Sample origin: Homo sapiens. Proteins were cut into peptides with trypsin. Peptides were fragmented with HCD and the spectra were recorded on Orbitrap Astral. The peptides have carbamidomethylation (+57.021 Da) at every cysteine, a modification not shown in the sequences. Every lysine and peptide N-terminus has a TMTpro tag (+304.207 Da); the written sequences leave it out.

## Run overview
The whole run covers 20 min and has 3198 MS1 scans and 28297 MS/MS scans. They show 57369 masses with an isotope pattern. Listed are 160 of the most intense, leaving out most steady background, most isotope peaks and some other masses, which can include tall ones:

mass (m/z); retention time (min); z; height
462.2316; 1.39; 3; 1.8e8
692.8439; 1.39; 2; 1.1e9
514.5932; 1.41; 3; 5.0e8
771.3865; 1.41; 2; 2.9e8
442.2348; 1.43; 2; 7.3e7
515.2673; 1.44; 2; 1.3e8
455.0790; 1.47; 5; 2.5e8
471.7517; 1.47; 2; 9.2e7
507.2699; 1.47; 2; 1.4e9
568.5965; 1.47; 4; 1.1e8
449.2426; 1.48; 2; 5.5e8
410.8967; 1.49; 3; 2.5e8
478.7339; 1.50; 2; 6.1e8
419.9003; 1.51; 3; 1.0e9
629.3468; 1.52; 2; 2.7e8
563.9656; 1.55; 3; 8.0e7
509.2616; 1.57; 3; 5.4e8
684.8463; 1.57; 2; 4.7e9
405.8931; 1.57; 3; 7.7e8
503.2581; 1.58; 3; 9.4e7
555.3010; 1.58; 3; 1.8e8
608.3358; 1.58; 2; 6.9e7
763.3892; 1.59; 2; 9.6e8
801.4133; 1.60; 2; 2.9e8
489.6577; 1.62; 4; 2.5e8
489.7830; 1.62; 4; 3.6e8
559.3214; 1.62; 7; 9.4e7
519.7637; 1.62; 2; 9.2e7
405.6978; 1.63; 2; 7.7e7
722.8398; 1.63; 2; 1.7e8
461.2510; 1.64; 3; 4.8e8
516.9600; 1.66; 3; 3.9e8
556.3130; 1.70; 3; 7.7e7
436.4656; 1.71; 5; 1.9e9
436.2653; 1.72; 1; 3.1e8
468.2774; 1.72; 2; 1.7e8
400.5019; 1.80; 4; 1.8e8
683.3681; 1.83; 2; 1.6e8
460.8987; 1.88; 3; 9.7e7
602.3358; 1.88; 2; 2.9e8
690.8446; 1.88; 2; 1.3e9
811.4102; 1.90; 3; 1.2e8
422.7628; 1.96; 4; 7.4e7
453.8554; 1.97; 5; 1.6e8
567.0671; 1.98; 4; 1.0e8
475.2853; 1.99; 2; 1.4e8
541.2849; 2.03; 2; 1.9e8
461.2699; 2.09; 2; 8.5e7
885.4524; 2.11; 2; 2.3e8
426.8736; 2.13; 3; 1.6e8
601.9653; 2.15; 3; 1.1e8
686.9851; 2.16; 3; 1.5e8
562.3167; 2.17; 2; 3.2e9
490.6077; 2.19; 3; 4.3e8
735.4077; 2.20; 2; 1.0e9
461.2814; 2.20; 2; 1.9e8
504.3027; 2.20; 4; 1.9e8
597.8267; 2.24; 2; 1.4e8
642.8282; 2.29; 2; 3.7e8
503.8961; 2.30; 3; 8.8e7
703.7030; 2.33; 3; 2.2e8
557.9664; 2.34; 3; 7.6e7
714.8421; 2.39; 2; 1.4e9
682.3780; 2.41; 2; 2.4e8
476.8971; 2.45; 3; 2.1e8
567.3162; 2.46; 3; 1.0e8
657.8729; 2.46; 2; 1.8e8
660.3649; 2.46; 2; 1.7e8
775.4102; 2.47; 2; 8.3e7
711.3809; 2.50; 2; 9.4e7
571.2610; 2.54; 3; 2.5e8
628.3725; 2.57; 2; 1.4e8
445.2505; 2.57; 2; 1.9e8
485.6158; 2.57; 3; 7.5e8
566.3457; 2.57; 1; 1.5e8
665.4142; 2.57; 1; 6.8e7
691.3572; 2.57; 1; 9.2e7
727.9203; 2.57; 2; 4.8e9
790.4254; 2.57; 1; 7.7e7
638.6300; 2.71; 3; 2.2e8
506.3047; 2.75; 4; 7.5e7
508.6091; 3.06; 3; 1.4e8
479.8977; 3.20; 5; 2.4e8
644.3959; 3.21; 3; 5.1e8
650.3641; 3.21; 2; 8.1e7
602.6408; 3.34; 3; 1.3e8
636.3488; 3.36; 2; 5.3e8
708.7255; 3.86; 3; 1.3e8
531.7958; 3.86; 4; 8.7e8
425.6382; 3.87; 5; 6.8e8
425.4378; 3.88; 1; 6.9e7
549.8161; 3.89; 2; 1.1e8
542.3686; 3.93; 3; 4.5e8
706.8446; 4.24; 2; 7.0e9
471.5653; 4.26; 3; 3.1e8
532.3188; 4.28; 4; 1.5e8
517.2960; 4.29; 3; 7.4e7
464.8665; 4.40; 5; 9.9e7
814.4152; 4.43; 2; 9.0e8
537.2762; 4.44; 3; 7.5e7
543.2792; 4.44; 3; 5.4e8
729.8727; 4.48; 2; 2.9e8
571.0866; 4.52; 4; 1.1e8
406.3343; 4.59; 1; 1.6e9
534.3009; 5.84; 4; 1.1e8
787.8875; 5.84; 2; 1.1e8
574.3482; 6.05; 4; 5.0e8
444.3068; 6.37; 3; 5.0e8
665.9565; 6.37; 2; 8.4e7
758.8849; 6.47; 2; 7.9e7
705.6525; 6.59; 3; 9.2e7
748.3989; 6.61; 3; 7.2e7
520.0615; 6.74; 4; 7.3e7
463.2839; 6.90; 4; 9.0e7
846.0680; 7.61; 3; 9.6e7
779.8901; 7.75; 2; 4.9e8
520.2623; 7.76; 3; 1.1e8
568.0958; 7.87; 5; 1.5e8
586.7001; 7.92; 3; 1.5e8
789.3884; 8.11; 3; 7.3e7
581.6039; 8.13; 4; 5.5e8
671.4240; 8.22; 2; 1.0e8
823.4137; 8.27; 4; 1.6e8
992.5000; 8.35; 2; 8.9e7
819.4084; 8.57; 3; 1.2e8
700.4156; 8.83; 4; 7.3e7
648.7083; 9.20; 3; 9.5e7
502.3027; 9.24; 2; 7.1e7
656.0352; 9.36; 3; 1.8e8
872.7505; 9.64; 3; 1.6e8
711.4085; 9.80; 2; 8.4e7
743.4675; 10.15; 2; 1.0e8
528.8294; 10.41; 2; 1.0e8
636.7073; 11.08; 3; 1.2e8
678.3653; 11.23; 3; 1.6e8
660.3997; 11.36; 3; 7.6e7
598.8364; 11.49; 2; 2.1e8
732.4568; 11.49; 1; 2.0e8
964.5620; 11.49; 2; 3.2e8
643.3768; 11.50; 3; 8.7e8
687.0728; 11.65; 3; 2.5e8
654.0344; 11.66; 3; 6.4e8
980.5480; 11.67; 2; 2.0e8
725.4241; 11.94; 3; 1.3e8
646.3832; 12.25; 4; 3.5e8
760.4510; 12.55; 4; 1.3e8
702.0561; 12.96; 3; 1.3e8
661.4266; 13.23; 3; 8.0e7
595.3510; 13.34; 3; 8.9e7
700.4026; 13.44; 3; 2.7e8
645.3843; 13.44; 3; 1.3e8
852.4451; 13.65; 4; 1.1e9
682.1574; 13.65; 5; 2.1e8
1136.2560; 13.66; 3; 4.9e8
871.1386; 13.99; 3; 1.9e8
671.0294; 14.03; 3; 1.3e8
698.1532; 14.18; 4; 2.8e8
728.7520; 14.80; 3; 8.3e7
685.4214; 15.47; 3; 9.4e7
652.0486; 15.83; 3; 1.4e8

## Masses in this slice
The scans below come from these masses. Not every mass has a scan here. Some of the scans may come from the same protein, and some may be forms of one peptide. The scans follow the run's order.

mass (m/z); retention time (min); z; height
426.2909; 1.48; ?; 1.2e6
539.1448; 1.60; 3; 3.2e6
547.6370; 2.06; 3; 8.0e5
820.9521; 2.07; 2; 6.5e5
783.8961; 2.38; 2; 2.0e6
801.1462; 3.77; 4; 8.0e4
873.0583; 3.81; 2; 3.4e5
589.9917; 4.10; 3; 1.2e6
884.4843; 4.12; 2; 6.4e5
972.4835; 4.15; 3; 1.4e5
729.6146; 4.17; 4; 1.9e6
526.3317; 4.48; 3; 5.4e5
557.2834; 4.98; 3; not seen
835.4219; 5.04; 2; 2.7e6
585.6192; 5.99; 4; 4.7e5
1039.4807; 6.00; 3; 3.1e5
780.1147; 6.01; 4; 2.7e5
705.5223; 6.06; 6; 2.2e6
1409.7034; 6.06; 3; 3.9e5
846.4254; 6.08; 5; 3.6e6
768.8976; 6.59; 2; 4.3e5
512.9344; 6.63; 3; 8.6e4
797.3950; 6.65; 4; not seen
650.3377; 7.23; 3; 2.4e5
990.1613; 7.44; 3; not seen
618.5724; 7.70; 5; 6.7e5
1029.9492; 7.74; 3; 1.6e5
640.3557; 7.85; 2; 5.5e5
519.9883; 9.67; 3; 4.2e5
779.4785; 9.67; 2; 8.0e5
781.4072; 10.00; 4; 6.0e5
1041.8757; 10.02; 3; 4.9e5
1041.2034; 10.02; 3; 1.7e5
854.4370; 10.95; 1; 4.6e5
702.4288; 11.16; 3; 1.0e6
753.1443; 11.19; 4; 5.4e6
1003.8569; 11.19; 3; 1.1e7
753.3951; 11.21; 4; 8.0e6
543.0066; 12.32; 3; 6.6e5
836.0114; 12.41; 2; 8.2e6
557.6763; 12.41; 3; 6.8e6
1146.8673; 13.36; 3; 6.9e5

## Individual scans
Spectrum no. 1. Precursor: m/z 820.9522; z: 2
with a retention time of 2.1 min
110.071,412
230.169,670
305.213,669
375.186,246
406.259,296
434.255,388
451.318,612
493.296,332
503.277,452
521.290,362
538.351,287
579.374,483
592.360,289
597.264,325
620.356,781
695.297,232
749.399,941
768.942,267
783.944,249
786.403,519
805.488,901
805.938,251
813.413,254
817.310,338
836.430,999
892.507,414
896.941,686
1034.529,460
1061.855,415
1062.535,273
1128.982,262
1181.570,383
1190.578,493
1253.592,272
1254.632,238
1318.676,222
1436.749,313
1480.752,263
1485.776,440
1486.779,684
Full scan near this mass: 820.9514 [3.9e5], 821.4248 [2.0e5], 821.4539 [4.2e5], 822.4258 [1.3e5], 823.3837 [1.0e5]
Proposed sequence: ESVESPEQK (firm)
From: Glutathione hydrolase 1 proenzyme (GGT1, P19440)
Identified fragments:
b(5) 836.430
b(4) 749.399
y(4) 805.488
b(3) 620.356
tag ion 305.213
y(1) 451.318
b(8) 1190.578
y(2) 579.374
a(7) 1034.529
b(2)-H2O 503.277
y(5) 892.507
b(1) 434.255
b(2) 521.290
a(2) 493.296
a(1) 406.259
a(3) 592.360
b(7) 1062.535

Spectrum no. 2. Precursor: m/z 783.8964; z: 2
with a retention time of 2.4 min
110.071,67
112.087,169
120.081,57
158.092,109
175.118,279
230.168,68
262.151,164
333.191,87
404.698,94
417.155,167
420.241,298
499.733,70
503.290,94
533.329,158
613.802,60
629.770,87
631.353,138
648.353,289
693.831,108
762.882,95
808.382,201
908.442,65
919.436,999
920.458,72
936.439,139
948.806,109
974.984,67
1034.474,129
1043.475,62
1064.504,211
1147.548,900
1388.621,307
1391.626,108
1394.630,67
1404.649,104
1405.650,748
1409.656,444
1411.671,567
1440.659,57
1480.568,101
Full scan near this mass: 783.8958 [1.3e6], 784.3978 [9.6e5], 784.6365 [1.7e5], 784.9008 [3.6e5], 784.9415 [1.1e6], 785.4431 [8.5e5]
Proposed sequence: DLDCQQLQSR (firm)
From: Early endosome antigen 1 (EEA1, Q15075)
Identified fragments:
y(7) 919.436
y(9) 1147.548
b(1) 420.241
b(3) 648.353
y(1) 175.118
b(6) 1064.504
b(4) 808.382
immonium R-NH3 112.087
int CQQ 417.155
y(2) 262.151
b(2) 533.329
b(5) 936.439
y(5) 631.353
y(8) 1034.474
y(1)-NH3 158.092
y(4) 503.290
a(5) 908.442

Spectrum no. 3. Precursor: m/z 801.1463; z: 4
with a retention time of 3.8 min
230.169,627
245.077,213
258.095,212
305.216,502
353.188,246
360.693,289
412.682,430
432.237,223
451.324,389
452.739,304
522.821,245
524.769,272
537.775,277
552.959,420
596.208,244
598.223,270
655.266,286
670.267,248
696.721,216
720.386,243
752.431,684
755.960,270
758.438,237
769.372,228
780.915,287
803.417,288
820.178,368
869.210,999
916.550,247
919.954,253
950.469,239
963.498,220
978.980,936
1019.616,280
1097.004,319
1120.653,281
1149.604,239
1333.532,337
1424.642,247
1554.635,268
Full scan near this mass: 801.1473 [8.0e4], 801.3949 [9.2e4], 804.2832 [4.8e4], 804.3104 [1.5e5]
Proposed sequence: SQEATEAAPSCVGDM[Oxidation]ADTPRDAGLK (tentative)
From: Septin-9 (SEPTIN9, Q9UHD8), if the peptide is right
Identified fragments:
tag ion 305.216
y(1) 451.324
b(5)-H2O 803.417
b(4) 720.386
b(6) 950.469

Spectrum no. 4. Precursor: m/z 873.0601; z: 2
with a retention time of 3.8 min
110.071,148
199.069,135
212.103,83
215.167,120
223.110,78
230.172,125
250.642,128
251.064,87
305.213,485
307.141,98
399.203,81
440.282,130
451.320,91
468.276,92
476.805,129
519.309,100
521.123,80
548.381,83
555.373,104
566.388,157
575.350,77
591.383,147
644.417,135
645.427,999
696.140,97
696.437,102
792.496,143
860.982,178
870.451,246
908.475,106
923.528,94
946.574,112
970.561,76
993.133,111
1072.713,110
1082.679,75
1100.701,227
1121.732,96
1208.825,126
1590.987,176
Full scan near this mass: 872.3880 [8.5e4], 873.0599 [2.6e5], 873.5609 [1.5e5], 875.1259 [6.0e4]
Proposed sequence: YLSKPPK (good)
From: Disco-interacting protein 2 homolog B (DIP2B, Q9P265)
Identified fragments:
y(3) 645.427
tag ion 305.213
b(4) 1100.701
a(1) 440.282
b(1) 468.276
y(1) 451.320
y(2) 548.381
b(4)-H2O 1082.679

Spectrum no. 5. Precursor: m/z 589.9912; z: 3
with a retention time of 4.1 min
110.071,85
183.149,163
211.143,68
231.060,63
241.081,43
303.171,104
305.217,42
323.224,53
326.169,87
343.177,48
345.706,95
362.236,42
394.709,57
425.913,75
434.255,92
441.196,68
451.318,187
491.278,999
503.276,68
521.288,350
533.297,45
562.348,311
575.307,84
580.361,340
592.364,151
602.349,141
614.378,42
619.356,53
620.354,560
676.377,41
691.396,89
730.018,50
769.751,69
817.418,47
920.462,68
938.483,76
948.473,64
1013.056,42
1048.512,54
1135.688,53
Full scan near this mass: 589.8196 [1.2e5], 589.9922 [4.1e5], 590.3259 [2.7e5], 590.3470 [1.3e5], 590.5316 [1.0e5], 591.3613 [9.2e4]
Proposed sequence: ESVPLDDQEK (firm)
From: GPI-anchor transamidase component PIGS (PIGS, Q96S52)
Identified fragments:
b(3) 620.354
b(2) 521.288
y(2) 580.361
y(2)-H2O 562.348
y(1) 451.318
int PL-CO 183.149
a(3) 592.364
b(3)-H2O 602.349
y(3)-H2O 2+ 345.706
b(1) 434.255
y(3)-NH3 691.396
int PLD 326.169
y(5) 938.483
int PL 211.143
y(5)-H2O 920.462
b(2)-H2O 503.276
int PLDD 441.196
int DD 231.060

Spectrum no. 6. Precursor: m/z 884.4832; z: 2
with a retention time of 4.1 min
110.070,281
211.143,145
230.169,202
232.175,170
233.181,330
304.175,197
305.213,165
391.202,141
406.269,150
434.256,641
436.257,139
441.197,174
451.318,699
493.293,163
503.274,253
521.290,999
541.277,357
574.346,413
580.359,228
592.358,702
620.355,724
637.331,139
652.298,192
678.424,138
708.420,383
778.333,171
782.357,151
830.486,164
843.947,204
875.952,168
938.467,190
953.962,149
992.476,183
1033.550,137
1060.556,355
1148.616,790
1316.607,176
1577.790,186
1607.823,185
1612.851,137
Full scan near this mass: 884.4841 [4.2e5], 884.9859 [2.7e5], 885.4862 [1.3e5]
The same neutral mass as scan 5, at another charge and at about the same time. Shared peaks include that scan's b(1), b(2), b(3), y(1), y(2) and y(5).
Proposed sequence: ESVPLDDQEK (firm)
From: GPI-anchor transamidase component PIGS (PIGS, Q96S52)
Identified fragments:
b(2) 521.290
y(7) 1148.616
b(3) 620.355
a(3) 592.358
y(1) 451.318
b(1) 434.256
y(3) 708.420
b(7) 1060.556
b(2)-H2O 503.274
y(2) 580.359
y(5) 938.467
int PLDD 441.197
tag ion 305.213
b(5) 830.486
a(2) 493.293
a(1) 406.269
int PL 211.143
y(6)-H2O 1033.550

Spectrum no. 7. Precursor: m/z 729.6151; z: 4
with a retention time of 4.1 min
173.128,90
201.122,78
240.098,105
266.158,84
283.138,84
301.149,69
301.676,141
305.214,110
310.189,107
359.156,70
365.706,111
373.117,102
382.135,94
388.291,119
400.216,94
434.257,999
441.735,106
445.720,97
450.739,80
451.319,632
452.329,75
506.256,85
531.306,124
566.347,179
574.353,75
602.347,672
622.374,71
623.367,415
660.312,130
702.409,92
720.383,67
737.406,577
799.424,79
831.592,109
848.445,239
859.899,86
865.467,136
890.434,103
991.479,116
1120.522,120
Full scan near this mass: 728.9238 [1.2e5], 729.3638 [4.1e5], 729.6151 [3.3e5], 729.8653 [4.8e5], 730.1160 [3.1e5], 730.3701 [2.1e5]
Proposed sequence: EPAQCTEQATVDTNSLQNGDK via the M+1 peak (firm)
From: Breast carcinoma-amplified sequence 1 (BCAS1, O75363)
Identified fragments:
b(1) 434.257
b(3) 602.347
y(1) 451.319
y(4) 737.406
y(3) 623.367
y(5)-NH3 848.445
y(2) 566.347
y(5) 865.467
b(2) 531.306
b(7) 1120.522
b(6) 991.479
tag ion 305.214
b(5) 890.434
int QATV 400.216
int TV-CO 173.128
int QAT-H2O 283.138
int TV 201.122
a(3) 574.353
int TEQ 359.156
int QAT 301.149
y(4)-NH3 720.383

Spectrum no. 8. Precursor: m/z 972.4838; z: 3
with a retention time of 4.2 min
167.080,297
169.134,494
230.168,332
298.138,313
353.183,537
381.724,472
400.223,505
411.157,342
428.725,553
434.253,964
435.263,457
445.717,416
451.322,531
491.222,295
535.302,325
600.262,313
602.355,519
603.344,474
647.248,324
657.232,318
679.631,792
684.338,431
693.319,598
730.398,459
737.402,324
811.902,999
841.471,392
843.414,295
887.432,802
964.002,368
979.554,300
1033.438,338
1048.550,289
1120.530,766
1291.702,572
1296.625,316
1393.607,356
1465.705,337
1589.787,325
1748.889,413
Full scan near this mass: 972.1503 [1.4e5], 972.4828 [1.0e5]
Proposed sequence: EPAQCTEQATVDTNSLQNGDK via the M+1 peak (good)
From: Breast carcinoma-amplified sequence 1 (BCAS1, O75363)
Identified fragments:
b(1) 434.253
b(7) 1120.530
y(1) 451.322
b(3) 602.355
b(4) 730.398
y(4) 737.402
y(7)-NH3 1048.550

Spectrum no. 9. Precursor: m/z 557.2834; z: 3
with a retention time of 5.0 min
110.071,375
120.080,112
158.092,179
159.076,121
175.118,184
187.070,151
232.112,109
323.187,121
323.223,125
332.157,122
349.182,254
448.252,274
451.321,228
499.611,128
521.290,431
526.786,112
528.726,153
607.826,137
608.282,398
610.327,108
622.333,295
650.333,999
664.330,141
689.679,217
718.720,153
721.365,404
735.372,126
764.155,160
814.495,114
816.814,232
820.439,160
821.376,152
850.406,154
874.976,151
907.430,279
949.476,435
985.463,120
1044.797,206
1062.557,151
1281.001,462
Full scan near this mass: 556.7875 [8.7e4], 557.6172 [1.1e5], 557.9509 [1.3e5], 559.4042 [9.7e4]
Proposed sequence: TDEIGEICVSSR (firm)
From: Disco-interacting protein 2 homolog B (DIP2B, Q9P265)
Identified fragments:
b(3) 650.333
b(6) 949.476
b(2) 521.290
y(6) 721.365
y(5) 608.282
a(3) 622.333
y(8) 907.430
y(4) 448.252
y(3) 349.182
y(1) 175.118
y(1)-NH3 158.092
b(5) 820.439
y(7) 850.406
b(7) 1062.557
int GE 187.070
y(3)-NH3 332.157
int GE-CO 159.076

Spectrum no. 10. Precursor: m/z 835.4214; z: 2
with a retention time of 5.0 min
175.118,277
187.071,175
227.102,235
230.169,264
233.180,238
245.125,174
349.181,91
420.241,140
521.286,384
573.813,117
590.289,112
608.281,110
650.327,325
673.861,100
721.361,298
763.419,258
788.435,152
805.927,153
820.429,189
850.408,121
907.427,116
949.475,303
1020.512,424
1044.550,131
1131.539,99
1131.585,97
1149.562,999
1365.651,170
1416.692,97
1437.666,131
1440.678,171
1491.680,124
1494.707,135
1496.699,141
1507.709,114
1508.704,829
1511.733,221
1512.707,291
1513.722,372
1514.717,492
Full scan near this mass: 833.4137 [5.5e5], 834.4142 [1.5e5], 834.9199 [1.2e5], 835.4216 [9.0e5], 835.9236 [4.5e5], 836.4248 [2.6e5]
Same neutral mass as scan 9, in a different charge state and at about the same time. Shared peaks include scan 9's b(5), b(6), y(1), y(3), y(5), y(6), y(7) and y(8).
Proposed sequence: TDEIGEICVSSR (firm)
From: Disco-interacting protein 2 homolog B (DIP2B, Q9P265)
Identified fragments:
y(10) 1149.562
y(9) 1020.512
b(2) 521.286
b(3) 650.327
b(6) 949.475
y(6) 721.361
y(1) 175.118
b(4) 763.419
b(5) 820.429
int GE 187.071
y(2)-NH3 245.125
b(7)-H2O 1044.550
y(7) 850.408
y(8) 907.427
y(5) 608.281
y(10)-H2O 1131.539
y(3) 349.181

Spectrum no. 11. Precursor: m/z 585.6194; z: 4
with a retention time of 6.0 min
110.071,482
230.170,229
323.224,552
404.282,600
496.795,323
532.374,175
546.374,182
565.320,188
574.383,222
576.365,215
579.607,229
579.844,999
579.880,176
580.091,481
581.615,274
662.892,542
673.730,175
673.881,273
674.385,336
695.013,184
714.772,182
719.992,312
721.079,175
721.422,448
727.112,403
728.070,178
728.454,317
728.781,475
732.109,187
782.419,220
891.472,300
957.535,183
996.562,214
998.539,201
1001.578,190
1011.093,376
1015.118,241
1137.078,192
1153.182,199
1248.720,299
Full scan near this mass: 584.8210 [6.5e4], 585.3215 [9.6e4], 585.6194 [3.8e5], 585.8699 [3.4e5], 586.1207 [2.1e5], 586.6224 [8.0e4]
Proposed sequence: KLQLPAGLESSKR (tentative)
From: Protein FAM171A1 (FAM171A1, Q5VUB5), if the peptide is right
Identified fragments:
y(9) 1248.720
b(4) 2+ 546.374

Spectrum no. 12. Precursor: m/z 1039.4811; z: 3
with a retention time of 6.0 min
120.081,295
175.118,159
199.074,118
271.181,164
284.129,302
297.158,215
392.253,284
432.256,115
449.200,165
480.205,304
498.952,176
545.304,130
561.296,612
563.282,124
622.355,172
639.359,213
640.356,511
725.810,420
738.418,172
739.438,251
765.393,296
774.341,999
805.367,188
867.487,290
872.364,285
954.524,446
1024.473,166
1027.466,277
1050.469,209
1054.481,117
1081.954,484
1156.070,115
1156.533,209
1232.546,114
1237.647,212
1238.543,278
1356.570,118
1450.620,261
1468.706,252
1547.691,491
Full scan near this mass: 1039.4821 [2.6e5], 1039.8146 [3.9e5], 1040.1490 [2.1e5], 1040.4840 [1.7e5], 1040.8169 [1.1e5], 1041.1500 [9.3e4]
Proposed sequence: STFVQSPADACTPPDTSSASEDEGSLR (firm)
From: Disco-interacting protein 2 homolog B (DIP2B, Q9P265)
Identified fragments:
y(15) 2+ 774.341
y(5) 561.296
b(3) 640.356
y(15) 1547.691
y(21) 2+ 1081.954
b(6) 954.524
y(14) 2+ 725.810
immonium F 120.081
b(5) 867.487
b(1) 392.253
y(12) 1238.543
y(14) 1450.620
b(11) 1468.706
b(4) 739.438
b(9) 1237.647
y(10) 1050.469
y(7) 805.367
b(3)-H2O 622.355
y(2)-NH3 271.181
y(1) 175.118
y(4) 432.256

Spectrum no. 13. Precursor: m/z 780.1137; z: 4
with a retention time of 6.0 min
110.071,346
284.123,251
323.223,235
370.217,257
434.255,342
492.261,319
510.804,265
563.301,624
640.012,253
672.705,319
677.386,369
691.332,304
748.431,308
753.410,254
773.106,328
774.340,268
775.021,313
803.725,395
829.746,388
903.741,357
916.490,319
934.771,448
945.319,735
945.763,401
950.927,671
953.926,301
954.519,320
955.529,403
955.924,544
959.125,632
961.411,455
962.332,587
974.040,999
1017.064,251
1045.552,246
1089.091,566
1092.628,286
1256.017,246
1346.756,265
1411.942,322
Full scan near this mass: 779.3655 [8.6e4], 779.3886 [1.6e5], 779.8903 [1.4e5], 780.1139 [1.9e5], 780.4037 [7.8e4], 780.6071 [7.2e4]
Proposed sequence: STFVQSPADACTPPDTSSASEDEGSLR via the M+1 peak (tentative)
From: Disco-interacting protein 2 homolog B (DIP2B, Q9P265), if the peptide is right
Identified fragments:
b(6) isotope 955.529
b(6) 954.519
y(15) 2+ 774.340

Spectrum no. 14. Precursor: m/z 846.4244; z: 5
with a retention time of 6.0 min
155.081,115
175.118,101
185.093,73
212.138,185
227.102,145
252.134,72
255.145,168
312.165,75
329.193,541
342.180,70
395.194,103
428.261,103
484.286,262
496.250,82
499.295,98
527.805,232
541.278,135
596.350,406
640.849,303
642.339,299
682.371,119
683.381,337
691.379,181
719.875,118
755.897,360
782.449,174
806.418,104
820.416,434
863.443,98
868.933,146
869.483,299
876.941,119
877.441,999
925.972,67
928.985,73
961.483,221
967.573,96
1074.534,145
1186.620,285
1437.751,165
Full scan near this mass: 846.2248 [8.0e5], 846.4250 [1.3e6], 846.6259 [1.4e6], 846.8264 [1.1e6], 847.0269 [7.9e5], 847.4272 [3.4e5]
Proposed sequence: DKDSPETEENPAPEPRSATEPGPPGYSVSPAVPGR via the M+2 peak (fair); DKDSPETEEN[Deamidated]PAPEPRSATEPGPPGYSVSPAVPGR via the M+1 peak (speculative)
From: Hepatic and glial cell adhesion molecule (HEPACAM, Q14CZ8)
Identified fragments, assuming the first:
b(10) 2+ 877.441
y(3) 329.193
b(9) 2+ 820.416
y(6) 596.350
b(8) 2+ 755.897
y(7) 683.381
b(6) 2+ 640.849
y(13) 2+ 642.339
y(9) 869.483
y(12) 1186.620
b(3) 2+ 484.286
b(4) 2+ 527.805
b(12) 2+ 961.483
b(7) 2+ 691.379
y(8) 782.449
y(15) 1437.751
b(10)-NH3 2+ 868.933
b(14) 2+ 1074.534
int PE 227.102
b(7)-H2O 2+ 682.371
int PG 155.081
int PAPE 395.194
y(4) 428.261
y(1) 175.118
y(5) 499.295
b(3) 967.573
y(3)-NH3 312.165
int SP 185.093
int PGP 252.134
b(11) 2+ 925.972

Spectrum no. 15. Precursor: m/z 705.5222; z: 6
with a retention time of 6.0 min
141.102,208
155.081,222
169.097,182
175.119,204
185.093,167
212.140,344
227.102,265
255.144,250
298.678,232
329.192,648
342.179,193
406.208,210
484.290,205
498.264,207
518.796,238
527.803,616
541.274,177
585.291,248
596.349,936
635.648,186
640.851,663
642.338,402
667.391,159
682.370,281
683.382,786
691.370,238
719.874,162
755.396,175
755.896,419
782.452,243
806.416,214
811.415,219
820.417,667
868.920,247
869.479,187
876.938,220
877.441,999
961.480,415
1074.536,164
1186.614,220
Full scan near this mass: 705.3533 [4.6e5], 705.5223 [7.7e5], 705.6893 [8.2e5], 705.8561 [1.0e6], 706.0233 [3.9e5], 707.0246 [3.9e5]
Proposed sequence: DKDSPETEEN[Deamidated]PAPEPRSATEPGPPGYSVSPAVPGR via the M+1 peak (tentative); DKDSPETEENPAPEPRSATEPGPPGYSVSPAVPGR via the M+2 peak (tentative)
From: Hepatic and glial cell adhesion molecule (HEPACAM, Q14CZ8)
Identified fragments, assuming the first:
y(6) 596.349
y(7) 683.382
b(9) 2+ 820.417
b(6) 2+ 640.851
y(3) 329.192
b(4) 2+ 527.803
b(8) 2+ 755.896
y(13) 2+ 642.338
b(7)-H2O 2+ 682.370
int PE 227.102
b(10)-H2O 2+ 868.920
y(8) 782.452
b(7) 2+ 691.370
b(4)-H2O 2+ 518.796
y(6) 2+ 298.678
int PG 155.081
y(12) 1186.614
b(9)-H2O 2+ 811.415
int PGPPG 406.208
int PA-CO 141.102
b(3) 2+ 484.290
y(1) 175.119
y(9) 869.479
int PA 169.097
int SP 185.093

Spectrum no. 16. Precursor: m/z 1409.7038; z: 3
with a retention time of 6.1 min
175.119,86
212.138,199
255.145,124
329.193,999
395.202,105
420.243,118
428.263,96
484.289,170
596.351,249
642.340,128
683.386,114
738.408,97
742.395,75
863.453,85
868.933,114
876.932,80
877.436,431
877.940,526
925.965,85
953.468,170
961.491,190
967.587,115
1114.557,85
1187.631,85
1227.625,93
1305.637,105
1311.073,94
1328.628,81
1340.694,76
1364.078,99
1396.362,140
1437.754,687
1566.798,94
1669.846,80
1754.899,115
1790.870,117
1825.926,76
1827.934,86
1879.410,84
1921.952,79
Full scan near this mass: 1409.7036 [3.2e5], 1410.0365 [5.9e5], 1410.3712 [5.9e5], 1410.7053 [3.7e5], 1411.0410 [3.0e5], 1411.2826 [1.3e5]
Proposed sequence: DKDSPETEENPAPEPRSATEPGPPGYSVSPAVPGR via the M+1 peak (fair); DKDSPETEEN[Deamidated]PAPEPRSATEPGPPGYSVSPAVPGR (speculative)
From: Hepatic and glial cell adhesion molecule (HEPACAM, Q14CZ8)
Identified fragments, assuming the first:
y(3) 329.193
y(15) 1437.754
b(10) 2+ isotope 877.940
b(10) 2+ 877.436
y(6) 596.351
b(12) 2+ 961.491
b(3) 2+ 484.289
y(13) 2+ 642.340
b(1) 420.243
b(3) 967.587
y(7) 683.386
b(10)-NH3 2+ 868.933
y(4) 428.263
y(16) 1566.798
y(1) 175.119
b(11) 2+ 925.965
b(15)-NH3 2+ 1114.557
b(12) 1921.952
y(14) 1340.694
y(19) 1825.926

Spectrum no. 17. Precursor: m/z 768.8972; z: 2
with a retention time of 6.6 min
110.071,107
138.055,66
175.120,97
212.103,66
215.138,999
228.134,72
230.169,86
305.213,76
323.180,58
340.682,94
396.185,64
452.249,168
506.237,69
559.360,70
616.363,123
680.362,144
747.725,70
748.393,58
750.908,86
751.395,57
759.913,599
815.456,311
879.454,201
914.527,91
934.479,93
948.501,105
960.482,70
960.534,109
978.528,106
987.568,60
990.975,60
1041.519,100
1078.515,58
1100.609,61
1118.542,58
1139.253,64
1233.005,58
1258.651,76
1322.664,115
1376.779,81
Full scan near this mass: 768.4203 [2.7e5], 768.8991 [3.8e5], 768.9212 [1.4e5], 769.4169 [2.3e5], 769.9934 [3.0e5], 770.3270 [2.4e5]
Proposed sequence: M[Oxidation]LDAQVQTDPV (firm)
From: Breast carcinoma-amplified sequence 1 (BCAS1, O75363)
Identified fragments:
y(2) 215.138
b(5)-CH4SO 815.456
b(5) 879.454
b(1) 452.249
b(3) 680.362
b(3)-CH4SO 616.363
b(9) 1322.664
b(6) 978.528
b(6)-CH4SO 914.527
tag ion 305.213
b(9)-CH4SO 1258.651
b(4) 751.395

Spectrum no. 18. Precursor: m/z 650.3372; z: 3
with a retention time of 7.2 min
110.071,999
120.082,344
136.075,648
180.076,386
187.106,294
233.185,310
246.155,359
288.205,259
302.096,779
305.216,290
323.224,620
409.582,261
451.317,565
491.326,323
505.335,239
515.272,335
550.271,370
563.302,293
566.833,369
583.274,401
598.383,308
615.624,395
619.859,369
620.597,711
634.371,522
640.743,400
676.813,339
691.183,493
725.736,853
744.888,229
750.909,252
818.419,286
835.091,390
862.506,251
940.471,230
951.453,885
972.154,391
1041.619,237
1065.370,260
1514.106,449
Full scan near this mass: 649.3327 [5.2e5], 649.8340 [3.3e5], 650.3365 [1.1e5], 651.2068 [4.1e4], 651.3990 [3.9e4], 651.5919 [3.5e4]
Proposed sequence: SLEDSDVDADFK (good)
From: Importin subunit alpha-4 (KPNA3, O00505)
Identified fragments:
b(6) 951.453
y(1) 451.317
b(3) 634.371
immonium F 120.082
y(2) 598.383
b(5)-H2O 818.419

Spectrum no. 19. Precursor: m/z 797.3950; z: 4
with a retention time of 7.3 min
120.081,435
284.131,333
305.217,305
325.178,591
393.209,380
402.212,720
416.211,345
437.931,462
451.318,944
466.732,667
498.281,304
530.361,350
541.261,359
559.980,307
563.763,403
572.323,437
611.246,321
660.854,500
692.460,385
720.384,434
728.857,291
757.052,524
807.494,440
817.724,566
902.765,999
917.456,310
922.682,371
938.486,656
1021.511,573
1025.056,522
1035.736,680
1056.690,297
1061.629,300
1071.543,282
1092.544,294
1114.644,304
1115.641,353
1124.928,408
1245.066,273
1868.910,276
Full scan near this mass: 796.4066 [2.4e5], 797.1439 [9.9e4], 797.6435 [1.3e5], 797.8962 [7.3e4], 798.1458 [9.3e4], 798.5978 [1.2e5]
Proposed sequence: SQEATEAAPSCVGDMADTPRDAGLK via the M+1 peak (good)
From: Septin-9 (SEPTIN9, Q9UHD8)
Identified fragments:
y(1) 451.318
b(7) 1021.511
y(5) 807.494
b(4) 720.384
y(4) 692.460
b(8) 1092.544

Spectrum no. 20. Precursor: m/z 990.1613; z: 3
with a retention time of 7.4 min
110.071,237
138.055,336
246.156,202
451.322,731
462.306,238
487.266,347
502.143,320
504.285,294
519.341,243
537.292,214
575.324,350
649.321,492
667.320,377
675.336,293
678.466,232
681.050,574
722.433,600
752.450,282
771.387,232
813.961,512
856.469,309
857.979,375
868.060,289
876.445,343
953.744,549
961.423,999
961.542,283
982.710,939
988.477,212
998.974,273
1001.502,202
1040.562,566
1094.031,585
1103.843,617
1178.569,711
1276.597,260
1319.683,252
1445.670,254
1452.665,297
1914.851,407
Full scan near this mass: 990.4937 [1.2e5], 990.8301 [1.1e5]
Proposed sequence: EGQELGTADCSVPGDPEGLETAK (tentative)
From: Breast carcinoma-amplified sequence 1 (BCAS1, O75363), if the peptide is right
Identified fragments:
y(1) 451.322
b(11) 1452.665
y(4) 752.450

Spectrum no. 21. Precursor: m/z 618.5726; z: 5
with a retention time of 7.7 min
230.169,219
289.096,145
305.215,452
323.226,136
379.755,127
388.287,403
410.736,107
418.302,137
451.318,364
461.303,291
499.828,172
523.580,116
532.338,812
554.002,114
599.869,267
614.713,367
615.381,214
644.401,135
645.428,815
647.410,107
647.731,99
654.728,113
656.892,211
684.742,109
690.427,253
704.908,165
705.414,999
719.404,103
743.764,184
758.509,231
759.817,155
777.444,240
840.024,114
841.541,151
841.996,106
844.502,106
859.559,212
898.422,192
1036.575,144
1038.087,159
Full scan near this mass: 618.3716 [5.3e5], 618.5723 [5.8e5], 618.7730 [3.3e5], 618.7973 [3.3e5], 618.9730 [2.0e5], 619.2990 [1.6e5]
Proposed sequence: LNLLTCQVKPNAEDKK via the M+1 peak (firm)
From: Arf-GAP with SH3 domain, ANK repeat and PH domain-containing protein 1 (ASAP1, Q9ULH1)
Identified fragments:
y(7) 2+ 705.414
b(3) 645.428
b(2) 532.338
tag ion 305.215
y(8) 3+ 614.713
y(1) 451.318
y(5) 2+ 599.869
y(10) 3+ 690.427
y(12) 3+ 777.444
b(4) 758.509
b(5) 859.559
y(6) 2+ 656.892
y(11) 3+ 743.764
y(3) 2+ 499.828
b(5)-H2O 841.541
int CQ 289.096
b(13)-H2O 2+ 1036.575
b(1) 418.302
int KPN 644.401
b(9) 2+ 840.024
y(9) 3+ 647.731

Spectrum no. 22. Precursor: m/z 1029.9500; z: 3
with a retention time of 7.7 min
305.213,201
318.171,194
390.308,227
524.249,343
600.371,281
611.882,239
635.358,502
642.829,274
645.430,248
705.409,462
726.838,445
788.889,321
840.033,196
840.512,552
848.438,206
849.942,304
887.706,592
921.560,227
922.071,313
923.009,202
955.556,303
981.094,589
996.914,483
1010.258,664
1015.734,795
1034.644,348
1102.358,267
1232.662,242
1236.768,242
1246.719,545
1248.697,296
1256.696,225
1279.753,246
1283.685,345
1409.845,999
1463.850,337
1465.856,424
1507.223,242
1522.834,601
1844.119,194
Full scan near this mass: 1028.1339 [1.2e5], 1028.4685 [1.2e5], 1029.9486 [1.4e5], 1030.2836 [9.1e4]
Proposed sequence: LNLLTCQVKPNAEDKK (good)
From: Arf-GAP with SH3 domain, ANK repeat and PH domain-containing protein 1 (ASAP1, Q9ULH1)
Identified fragments:
y(7) 1409.845
b(12) 2+ 981.094
b(8) 1246.719
y(7) 2+ 705.409
b(3) 645.430
y(8) 2+ 921.560
a(1) 390.308
b(9) 2+ 840.033

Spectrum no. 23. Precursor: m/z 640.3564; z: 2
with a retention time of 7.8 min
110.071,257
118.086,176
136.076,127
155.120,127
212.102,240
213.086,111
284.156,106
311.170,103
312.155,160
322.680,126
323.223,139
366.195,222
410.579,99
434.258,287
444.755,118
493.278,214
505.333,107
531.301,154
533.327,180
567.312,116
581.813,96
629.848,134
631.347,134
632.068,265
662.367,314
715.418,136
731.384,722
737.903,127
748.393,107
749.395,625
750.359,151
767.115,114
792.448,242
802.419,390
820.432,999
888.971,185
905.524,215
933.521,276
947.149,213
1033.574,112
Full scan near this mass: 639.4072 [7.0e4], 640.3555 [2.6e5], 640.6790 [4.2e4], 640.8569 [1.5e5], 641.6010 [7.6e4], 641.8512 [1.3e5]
Proposed sequence: EVESALQTV (firm)
From: Breast carcinoma-amplified sequence 1 (BCAS1, O75363)
Identified fragments:
b(5) 820.432
b(4)-H2O 731.384
b(4) 749.395
b(5)-H2O 802.419
b(3) 662.367
b(1) 434.258
b(6) 933.521
a(6) 905.524
b(2) 533.327
y(1) 118.086
precursor-H2O 2+ 631.347
a(2) 505.333

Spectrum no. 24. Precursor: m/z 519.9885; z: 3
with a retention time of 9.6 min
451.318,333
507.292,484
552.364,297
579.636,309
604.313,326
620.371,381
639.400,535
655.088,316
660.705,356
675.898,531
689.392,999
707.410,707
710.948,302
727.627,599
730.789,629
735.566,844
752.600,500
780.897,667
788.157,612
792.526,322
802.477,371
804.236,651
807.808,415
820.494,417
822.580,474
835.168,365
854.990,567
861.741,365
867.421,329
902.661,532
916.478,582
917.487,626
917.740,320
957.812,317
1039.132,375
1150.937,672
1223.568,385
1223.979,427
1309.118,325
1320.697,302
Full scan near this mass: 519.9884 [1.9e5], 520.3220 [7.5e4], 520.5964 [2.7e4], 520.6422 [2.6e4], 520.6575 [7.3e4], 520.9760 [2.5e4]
Proposed sequence: AMLSLVSTK (firm)
From: Receptor-type tyrosine-protein phosphatase gamma (PTPRG, P23470)
Identified fragments:
b(4)-H2O 689.392
b(4) 707.410
y(3) 639.400
b(2) 507.292
b(5) 820.494
b(3) 620.371
b(5)-H2O 802.477
y(1) 451.318
y(2) 552.364

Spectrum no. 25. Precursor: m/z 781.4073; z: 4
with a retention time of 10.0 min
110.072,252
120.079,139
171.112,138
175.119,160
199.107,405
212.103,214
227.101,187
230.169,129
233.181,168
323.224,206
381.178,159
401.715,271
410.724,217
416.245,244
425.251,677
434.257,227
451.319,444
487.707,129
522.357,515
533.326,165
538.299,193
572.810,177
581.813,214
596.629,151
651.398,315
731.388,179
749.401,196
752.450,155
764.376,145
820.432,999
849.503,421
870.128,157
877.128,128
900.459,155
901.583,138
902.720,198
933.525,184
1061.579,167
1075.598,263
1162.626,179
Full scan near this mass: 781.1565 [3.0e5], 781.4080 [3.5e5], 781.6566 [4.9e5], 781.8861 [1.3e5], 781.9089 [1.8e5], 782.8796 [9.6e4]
Proposed sequence: EVESALQTVDLNEGDAAPEPTEAK via the M+1 peak (firm)
From: Breast carcinoma-amplified sequence 1 (BCAS1, O75363)
Identified fragments:
b(5) 820.432
y(5) 2+ 425.251
y(2) 522.357
y(1) 451.319
y(5) 849.503
int PT 199.107
y(3) 651.398
y(7) 1075.598
y(5)-H2O 2+ 416.245
b(1) 434.257
b(4) 749.401
y(7) 2+ 538.299
int PE 227.101
b(6) 933.525
b(4)-H2O 731.388
b(8) 1162.626
b(7) 1061.579
b(2) 533.326
y(4) 752.450
int PT-CO 171.112

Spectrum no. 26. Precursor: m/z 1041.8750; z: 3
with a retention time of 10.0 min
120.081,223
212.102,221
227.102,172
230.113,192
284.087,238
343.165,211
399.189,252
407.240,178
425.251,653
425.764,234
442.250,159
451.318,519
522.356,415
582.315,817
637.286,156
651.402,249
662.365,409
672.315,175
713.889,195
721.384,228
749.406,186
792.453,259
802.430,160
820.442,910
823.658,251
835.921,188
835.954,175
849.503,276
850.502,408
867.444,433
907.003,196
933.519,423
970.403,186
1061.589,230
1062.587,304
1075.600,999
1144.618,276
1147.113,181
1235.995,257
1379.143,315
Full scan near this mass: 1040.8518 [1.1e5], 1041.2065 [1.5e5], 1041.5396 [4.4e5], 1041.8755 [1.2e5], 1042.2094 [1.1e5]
Proposed sequence: EVESALQTVDLNEGDAAPEPTEAK via the M+2 peak (good); EVESALQTVDLN[Deamidated]EGDAAPEPTEAK via the M+1 peak (speculative)
From: Breast carcinoma-amplified sequence 1 (BCAS1, O75363)
Identified fragments, assuming the first:
y(7) 1075.600
b(5) 820.442
y(5) 2+ 425.251
y(1) 451.318
b(6) 933.519
y(2) 522.356
b(3) 662.365
y(5) isotope 850.502
b(7) isotope 1062.587
y(5) 849.503
b(8)-H2O 1144.618
int PTEA 399.189
y(3) 651.402
b(7) 1061.589
int QT-H2O 212.102
int DLN 343.165
int QT 230.113
b(4) 749.406
int PE 227.102
b(5)-H2O 802.430

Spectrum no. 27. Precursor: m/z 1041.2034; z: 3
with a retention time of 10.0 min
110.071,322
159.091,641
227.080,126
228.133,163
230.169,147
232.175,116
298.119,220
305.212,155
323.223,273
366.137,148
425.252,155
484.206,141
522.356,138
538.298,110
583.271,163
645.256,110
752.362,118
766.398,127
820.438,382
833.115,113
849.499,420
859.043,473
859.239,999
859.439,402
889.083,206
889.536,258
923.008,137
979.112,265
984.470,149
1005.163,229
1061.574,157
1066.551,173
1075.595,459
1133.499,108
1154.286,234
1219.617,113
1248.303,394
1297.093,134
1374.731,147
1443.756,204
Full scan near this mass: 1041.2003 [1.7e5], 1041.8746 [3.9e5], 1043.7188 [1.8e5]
Proposed sequence: EVESALQTVDLNEGDAAPEPTEAK (tentative)
From: Breast carcinoma-amplified sequence 1 (BCAS1, O75363), if the peptide is right
Identified fragments:
y(7) 1075.595
y(5) 849.499
b(5) 820.438
b(7) 1061.574
tag ion 305.212
y(5) 2+ 425.252
y(2) 522.356
y(7) 2+ 538.298

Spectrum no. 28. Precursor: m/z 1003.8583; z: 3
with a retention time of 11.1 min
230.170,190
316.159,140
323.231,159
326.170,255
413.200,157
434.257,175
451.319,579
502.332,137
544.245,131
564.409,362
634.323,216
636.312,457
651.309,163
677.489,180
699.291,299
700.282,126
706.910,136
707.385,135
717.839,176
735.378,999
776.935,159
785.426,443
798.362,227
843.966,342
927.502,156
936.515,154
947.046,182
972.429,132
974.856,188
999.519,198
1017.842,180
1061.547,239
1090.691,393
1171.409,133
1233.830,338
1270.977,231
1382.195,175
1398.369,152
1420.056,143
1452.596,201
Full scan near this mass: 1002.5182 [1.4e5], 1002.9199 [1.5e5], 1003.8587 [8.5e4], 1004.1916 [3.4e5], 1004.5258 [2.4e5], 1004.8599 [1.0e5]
Proposed sequence: EDSVPTGAEENVVCESPVEIIK (good)
From: Breast carcinoma-amplified sequence 1 (BCAS1, O75363)
Identified fragments:
b(4) 735.378
y(1) 451.319
b(3) 636.312
y(2) 564.409
int PVE 326.170
b(8) 1061.547
y(3) 677.489
b(1) 434.257
a(4) 707.385

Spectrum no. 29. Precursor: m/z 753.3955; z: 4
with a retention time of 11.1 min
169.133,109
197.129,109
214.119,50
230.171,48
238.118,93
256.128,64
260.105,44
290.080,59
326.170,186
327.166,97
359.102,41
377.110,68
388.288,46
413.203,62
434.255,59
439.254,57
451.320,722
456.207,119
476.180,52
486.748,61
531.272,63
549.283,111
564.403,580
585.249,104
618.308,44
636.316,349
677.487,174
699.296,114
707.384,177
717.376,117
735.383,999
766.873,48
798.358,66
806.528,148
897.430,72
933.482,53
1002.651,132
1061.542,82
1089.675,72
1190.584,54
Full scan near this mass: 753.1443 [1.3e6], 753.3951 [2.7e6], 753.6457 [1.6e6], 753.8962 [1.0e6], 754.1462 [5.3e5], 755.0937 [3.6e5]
Proposed sequence: EDSVPTGAEENVVCESPVEIIK via the M+1 peak (firm)
From: Breast carcinoma-amplified sequence 1 (BCAS1, O75363)
Identified fragments:
b(4) 735.383
y(1) 451.320
y(2) 564.403
b(3) 636.316
int PVE 326.170
a(4) 707.384
y(3) 677.487
y(4) 806.528
y(6) 1002.651
int PTGAE 456.207
b(4)-H2O 717.376
b(2) 549.283
int VP-CO 169.133
int VP 197.129
int PTGAEE 585.249
int PTGA 327.166
int PTG-H2O 238.118
b(8) 1061.542
y(7) 1089.675
int CES 377.110
int PTG 256.128
b(2)-H2O 531.272
int ESPV 413.203
int CE 290.080
b(1) 434.255
int PVEI 439.254
b(9) 1190.584
b(6) 933.482
int VCES 476.180
int NV 214.119
b(3)-H2O 618.308
int VC 260.105
int CES-H2O 359.102

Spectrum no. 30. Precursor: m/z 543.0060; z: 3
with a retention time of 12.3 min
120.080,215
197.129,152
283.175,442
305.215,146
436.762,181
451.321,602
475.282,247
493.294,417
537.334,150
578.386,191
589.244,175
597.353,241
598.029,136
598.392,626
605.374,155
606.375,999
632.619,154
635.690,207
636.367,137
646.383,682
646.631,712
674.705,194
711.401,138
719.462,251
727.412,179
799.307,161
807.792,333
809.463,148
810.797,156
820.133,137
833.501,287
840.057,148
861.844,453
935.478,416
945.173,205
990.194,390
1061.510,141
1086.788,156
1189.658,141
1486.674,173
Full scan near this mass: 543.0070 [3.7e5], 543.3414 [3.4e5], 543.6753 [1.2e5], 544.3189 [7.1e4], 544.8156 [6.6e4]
Proposed sequence: STLINT[Dehydrated]LFK (good)
From: Septin-9 (SEPTIN9, Q9UHD8)
Identified fragments:
b(3) 606.375
y(2) 598.392
y(1) 451.321
b(2) 493.294
b(5) 833.501
b(4) 719.462
b(2)-H2O 475.282
immonium F 120.080
a(3) 578.386
precursor-NH3 3+ 537.334
tag ion 305.215

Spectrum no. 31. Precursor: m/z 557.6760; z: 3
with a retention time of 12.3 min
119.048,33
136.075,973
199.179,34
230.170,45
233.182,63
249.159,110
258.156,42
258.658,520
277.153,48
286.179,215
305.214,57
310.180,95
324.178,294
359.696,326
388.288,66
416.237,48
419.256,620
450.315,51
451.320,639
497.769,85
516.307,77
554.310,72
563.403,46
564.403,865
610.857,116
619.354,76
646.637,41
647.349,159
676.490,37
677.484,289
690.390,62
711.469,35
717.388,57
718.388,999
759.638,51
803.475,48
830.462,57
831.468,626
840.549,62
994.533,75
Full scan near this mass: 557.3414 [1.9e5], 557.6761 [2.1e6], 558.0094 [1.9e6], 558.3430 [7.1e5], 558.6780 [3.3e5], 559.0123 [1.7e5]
Proposed sequence: NPMALYILK (firm)
From: Hepatic and glial cell adhesion molecule (HEPACAM, Q14CZ8)
Identified fragments:
b(4) 718.388
immonium Y 136.075
y(2) 564.403
y(1) 451.320
b(5) 831.468
b(1) 419.256
y(3) 677.484
b(3) 647.349
int LY-CO 249.159
b(2) 516.307
a(3) 619.354
b(6) 994.533
y(4) 840.549
a(4) 690.390
tag ion 305.214
int LY 277.153
a(5) 803.475

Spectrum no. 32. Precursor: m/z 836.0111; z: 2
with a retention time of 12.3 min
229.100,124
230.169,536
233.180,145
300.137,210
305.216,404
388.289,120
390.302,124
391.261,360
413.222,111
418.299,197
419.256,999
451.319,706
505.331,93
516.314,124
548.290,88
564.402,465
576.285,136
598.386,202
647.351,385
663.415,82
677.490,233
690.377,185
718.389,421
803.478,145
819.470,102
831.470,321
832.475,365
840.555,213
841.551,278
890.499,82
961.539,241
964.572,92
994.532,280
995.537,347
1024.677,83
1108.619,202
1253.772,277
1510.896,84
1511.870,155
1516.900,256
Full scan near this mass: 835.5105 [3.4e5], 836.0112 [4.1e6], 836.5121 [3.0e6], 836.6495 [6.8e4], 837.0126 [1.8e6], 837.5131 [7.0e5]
Same neutral mass as scan 31, at another charge and at about the same time. Recurring here: that scan's b(3), b(4), b(5), b(6), y(1), y(2), y(3) and y(4).
Proposed sequence: NPMALYILK (firm)
From: Hepatic and glial cell adhesion molecule (HEPACAM, Q14CZ8)
Identified fragments:
b(1) 419.256
y(1) 451.319
y(2) 564.402
b(4) 718.389
tag ion 305.216
b(3) 647.351
a(1) 391.261
b(6) isotope 995.537
b(5) 831.470
b(6) 994.532
y(3) 677.490
y(4) 840.555
int PMA 300.137
a(5) 803.478
int PMALY 576.285
b(2) 516.314
int PM 229.100
int PMAL 413.222
y(6) 1024.677

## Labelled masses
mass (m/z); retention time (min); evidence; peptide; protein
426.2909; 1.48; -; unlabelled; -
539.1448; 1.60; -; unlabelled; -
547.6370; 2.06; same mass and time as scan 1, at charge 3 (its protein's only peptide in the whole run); ESVESPEQK; GGT1 (rests on one peptide)
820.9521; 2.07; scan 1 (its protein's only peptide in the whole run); ESVESPEQK; GGT1 (rests on one peptide)
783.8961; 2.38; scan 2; DLDCQQLQSR; EEA1
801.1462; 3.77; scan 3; SQEATEAAPSCVGDM[Oxidation]ADTPRDAGLK (uncertain); SEPTIN9, if the peptide is right
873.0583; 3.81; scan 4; YLSKPPK; DIP2B
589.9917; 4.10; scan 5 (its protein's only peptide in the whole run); ESVPLDDQEK; PIGS (rests on one peptide)
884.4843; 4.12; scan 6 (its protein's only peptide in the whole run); ESVPLDDQEK; PIGS (rests on one peptide)
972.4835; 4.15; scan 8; EPAQCTEQATVDTNSLQNGDK via the M+1 peak; BCAS1
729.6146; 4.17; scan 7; EPAQCTEQATVDTNSLQNGDK via the M+1 peak; BCAS1
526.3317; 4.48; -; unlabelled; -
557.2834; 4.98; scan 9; TDEIGEICVSSR; DIP2B
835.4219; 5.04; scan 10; TDEIGEICVSSR; DIP2B
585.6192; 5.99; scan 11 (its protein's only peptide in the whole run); KLQLPAGLESSKR (uncertain); FAM171A1, if the peptide is right (rests on one peptide)
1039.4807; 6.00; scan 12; STFVQSPADACTPPDTSSASEDEGSLR; DIP2B
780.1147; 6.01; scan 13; STFVQSPADACTPPDTSSASEDEGSLR via the M+1 peak (uncertain); DIP2B, if the peptide is right
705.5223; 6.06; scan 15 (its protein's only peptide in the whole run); DKDSPETEEN[Deamidated]PAPEPRSATEPGPPGYSVSPAVPGR via the M+1 peak (uncertain); HEPACAM (rests on one peptide)
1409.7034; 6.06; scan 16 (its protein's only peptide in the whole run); DKDSPETEENPAPEPRSATEPGPPGYSVSPAVPGR via the M+1 peak (uncertain); HEPACAM (rests on one peptide)
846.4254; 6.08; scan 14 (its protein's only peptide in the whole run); DKDSPETEENPAPEPRSATEPGPPGYSVSPAVPGR via the M+2 peak (uncertain); HEPACAM (rests on one peptide)
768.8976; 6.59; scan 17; M[Oxidation]LDAQVQTDPV; BCAS1
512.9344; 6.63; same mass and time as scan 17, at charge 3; M[Oxidation]LDAQVQTDPV; BCAS1
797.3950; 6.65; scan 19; SQEATEAAPSCVGDMADTPRDAGLK via the M+1 peak; SEPTIN9
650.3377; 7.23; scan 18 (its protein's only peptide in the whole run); SLEDSDVDADFK; KPNA3 (rests on one peptide)
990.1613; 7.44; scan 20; EGQELGTADCSVPGDPEGLETAK (uncertain); BCAS1, if the peptide is right
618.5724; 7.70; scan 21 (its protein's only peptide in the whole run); LNLLTCQVKPNAEDKK via the M+1 peak; ASAP1 (rests on one peptide)
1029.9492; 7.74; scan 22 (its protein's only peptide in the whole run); LNLLTCQVKPNAEDKK; ASAP1 (rests on one peptide)
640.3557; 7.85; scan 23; EVESALQTV; BCAS1
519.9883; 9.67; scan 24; AMLSLVSTK; PTPRG
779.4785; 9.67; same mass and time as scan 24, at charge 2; AMLSLVSTK; PTPRG
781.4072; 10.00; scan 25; EVESALQTVDLNEGDAAPEPTEAK via the M+1 peak; BCAS1
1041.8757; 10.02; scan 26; EVESALQTVDLNEGDAAPEPTEAK via the M+2 peak; BCAS1
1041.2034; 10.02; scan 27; EVESALQTVDLNEGDAAPEPTEAK (uncertain); BCAS1, if the peptide is right
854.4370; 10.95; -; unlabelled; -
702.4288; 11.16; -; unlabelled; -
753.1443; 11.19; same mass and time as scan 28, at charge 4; EDSVPTGAEENVVCESPVEIIK; BCAS1
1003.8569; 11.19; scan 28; EDSVPTGAEENVVCESPVEIIK; BCAS1
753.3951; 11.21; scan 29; EDSVPTGAEENVVCESPVEIIK via the M+1 peak; BCAS1
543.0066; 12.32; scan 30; STLINT[Dehydrated]LFK; SEPTIN9
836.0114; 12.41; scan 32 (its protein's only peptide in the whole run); NPMALYILK; HEPACAM (rests on one peptide)
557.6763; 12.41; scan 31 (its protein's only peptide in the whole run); NPMALYILK; HEPACAM (rests on one peptide)
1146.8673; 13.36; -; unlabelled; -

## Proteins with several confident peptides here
- Scans 4, 9, 10 and 12: 3 peptides of Disco-interacting protein 2 homolog B (DIP2B, Q9P265). These scans cover residues 129-155, 494-500 and 746-757 of its 1576 residues. Scan 13 may belong here too.
- Scans 7, 8, 17, 23, 25, 26, 28 and 29: 5 peptides of Breast carcinoma-amplified sequence 1 (BCAS1, O75363). These scans cover residues 384-405, 408-431, 521-541 and 565-575 of its 584 residues. Scans 20 and 27 may belong here too.
- Scans 14, 15, 16, 31 and 32: 2 peptides of Hepatic and glial cell adhesion molecule (HEPACAM, Q14CZ8). These scans cover residues 306-349 of its 416 residues.
- Scans 19 and 30: 2 peptides of Septin-9 (SEPTIN9, Q9UHD8). These scans cover residues 238-262 and 312-320 of its 586 residues. Scan 3 may belong here too.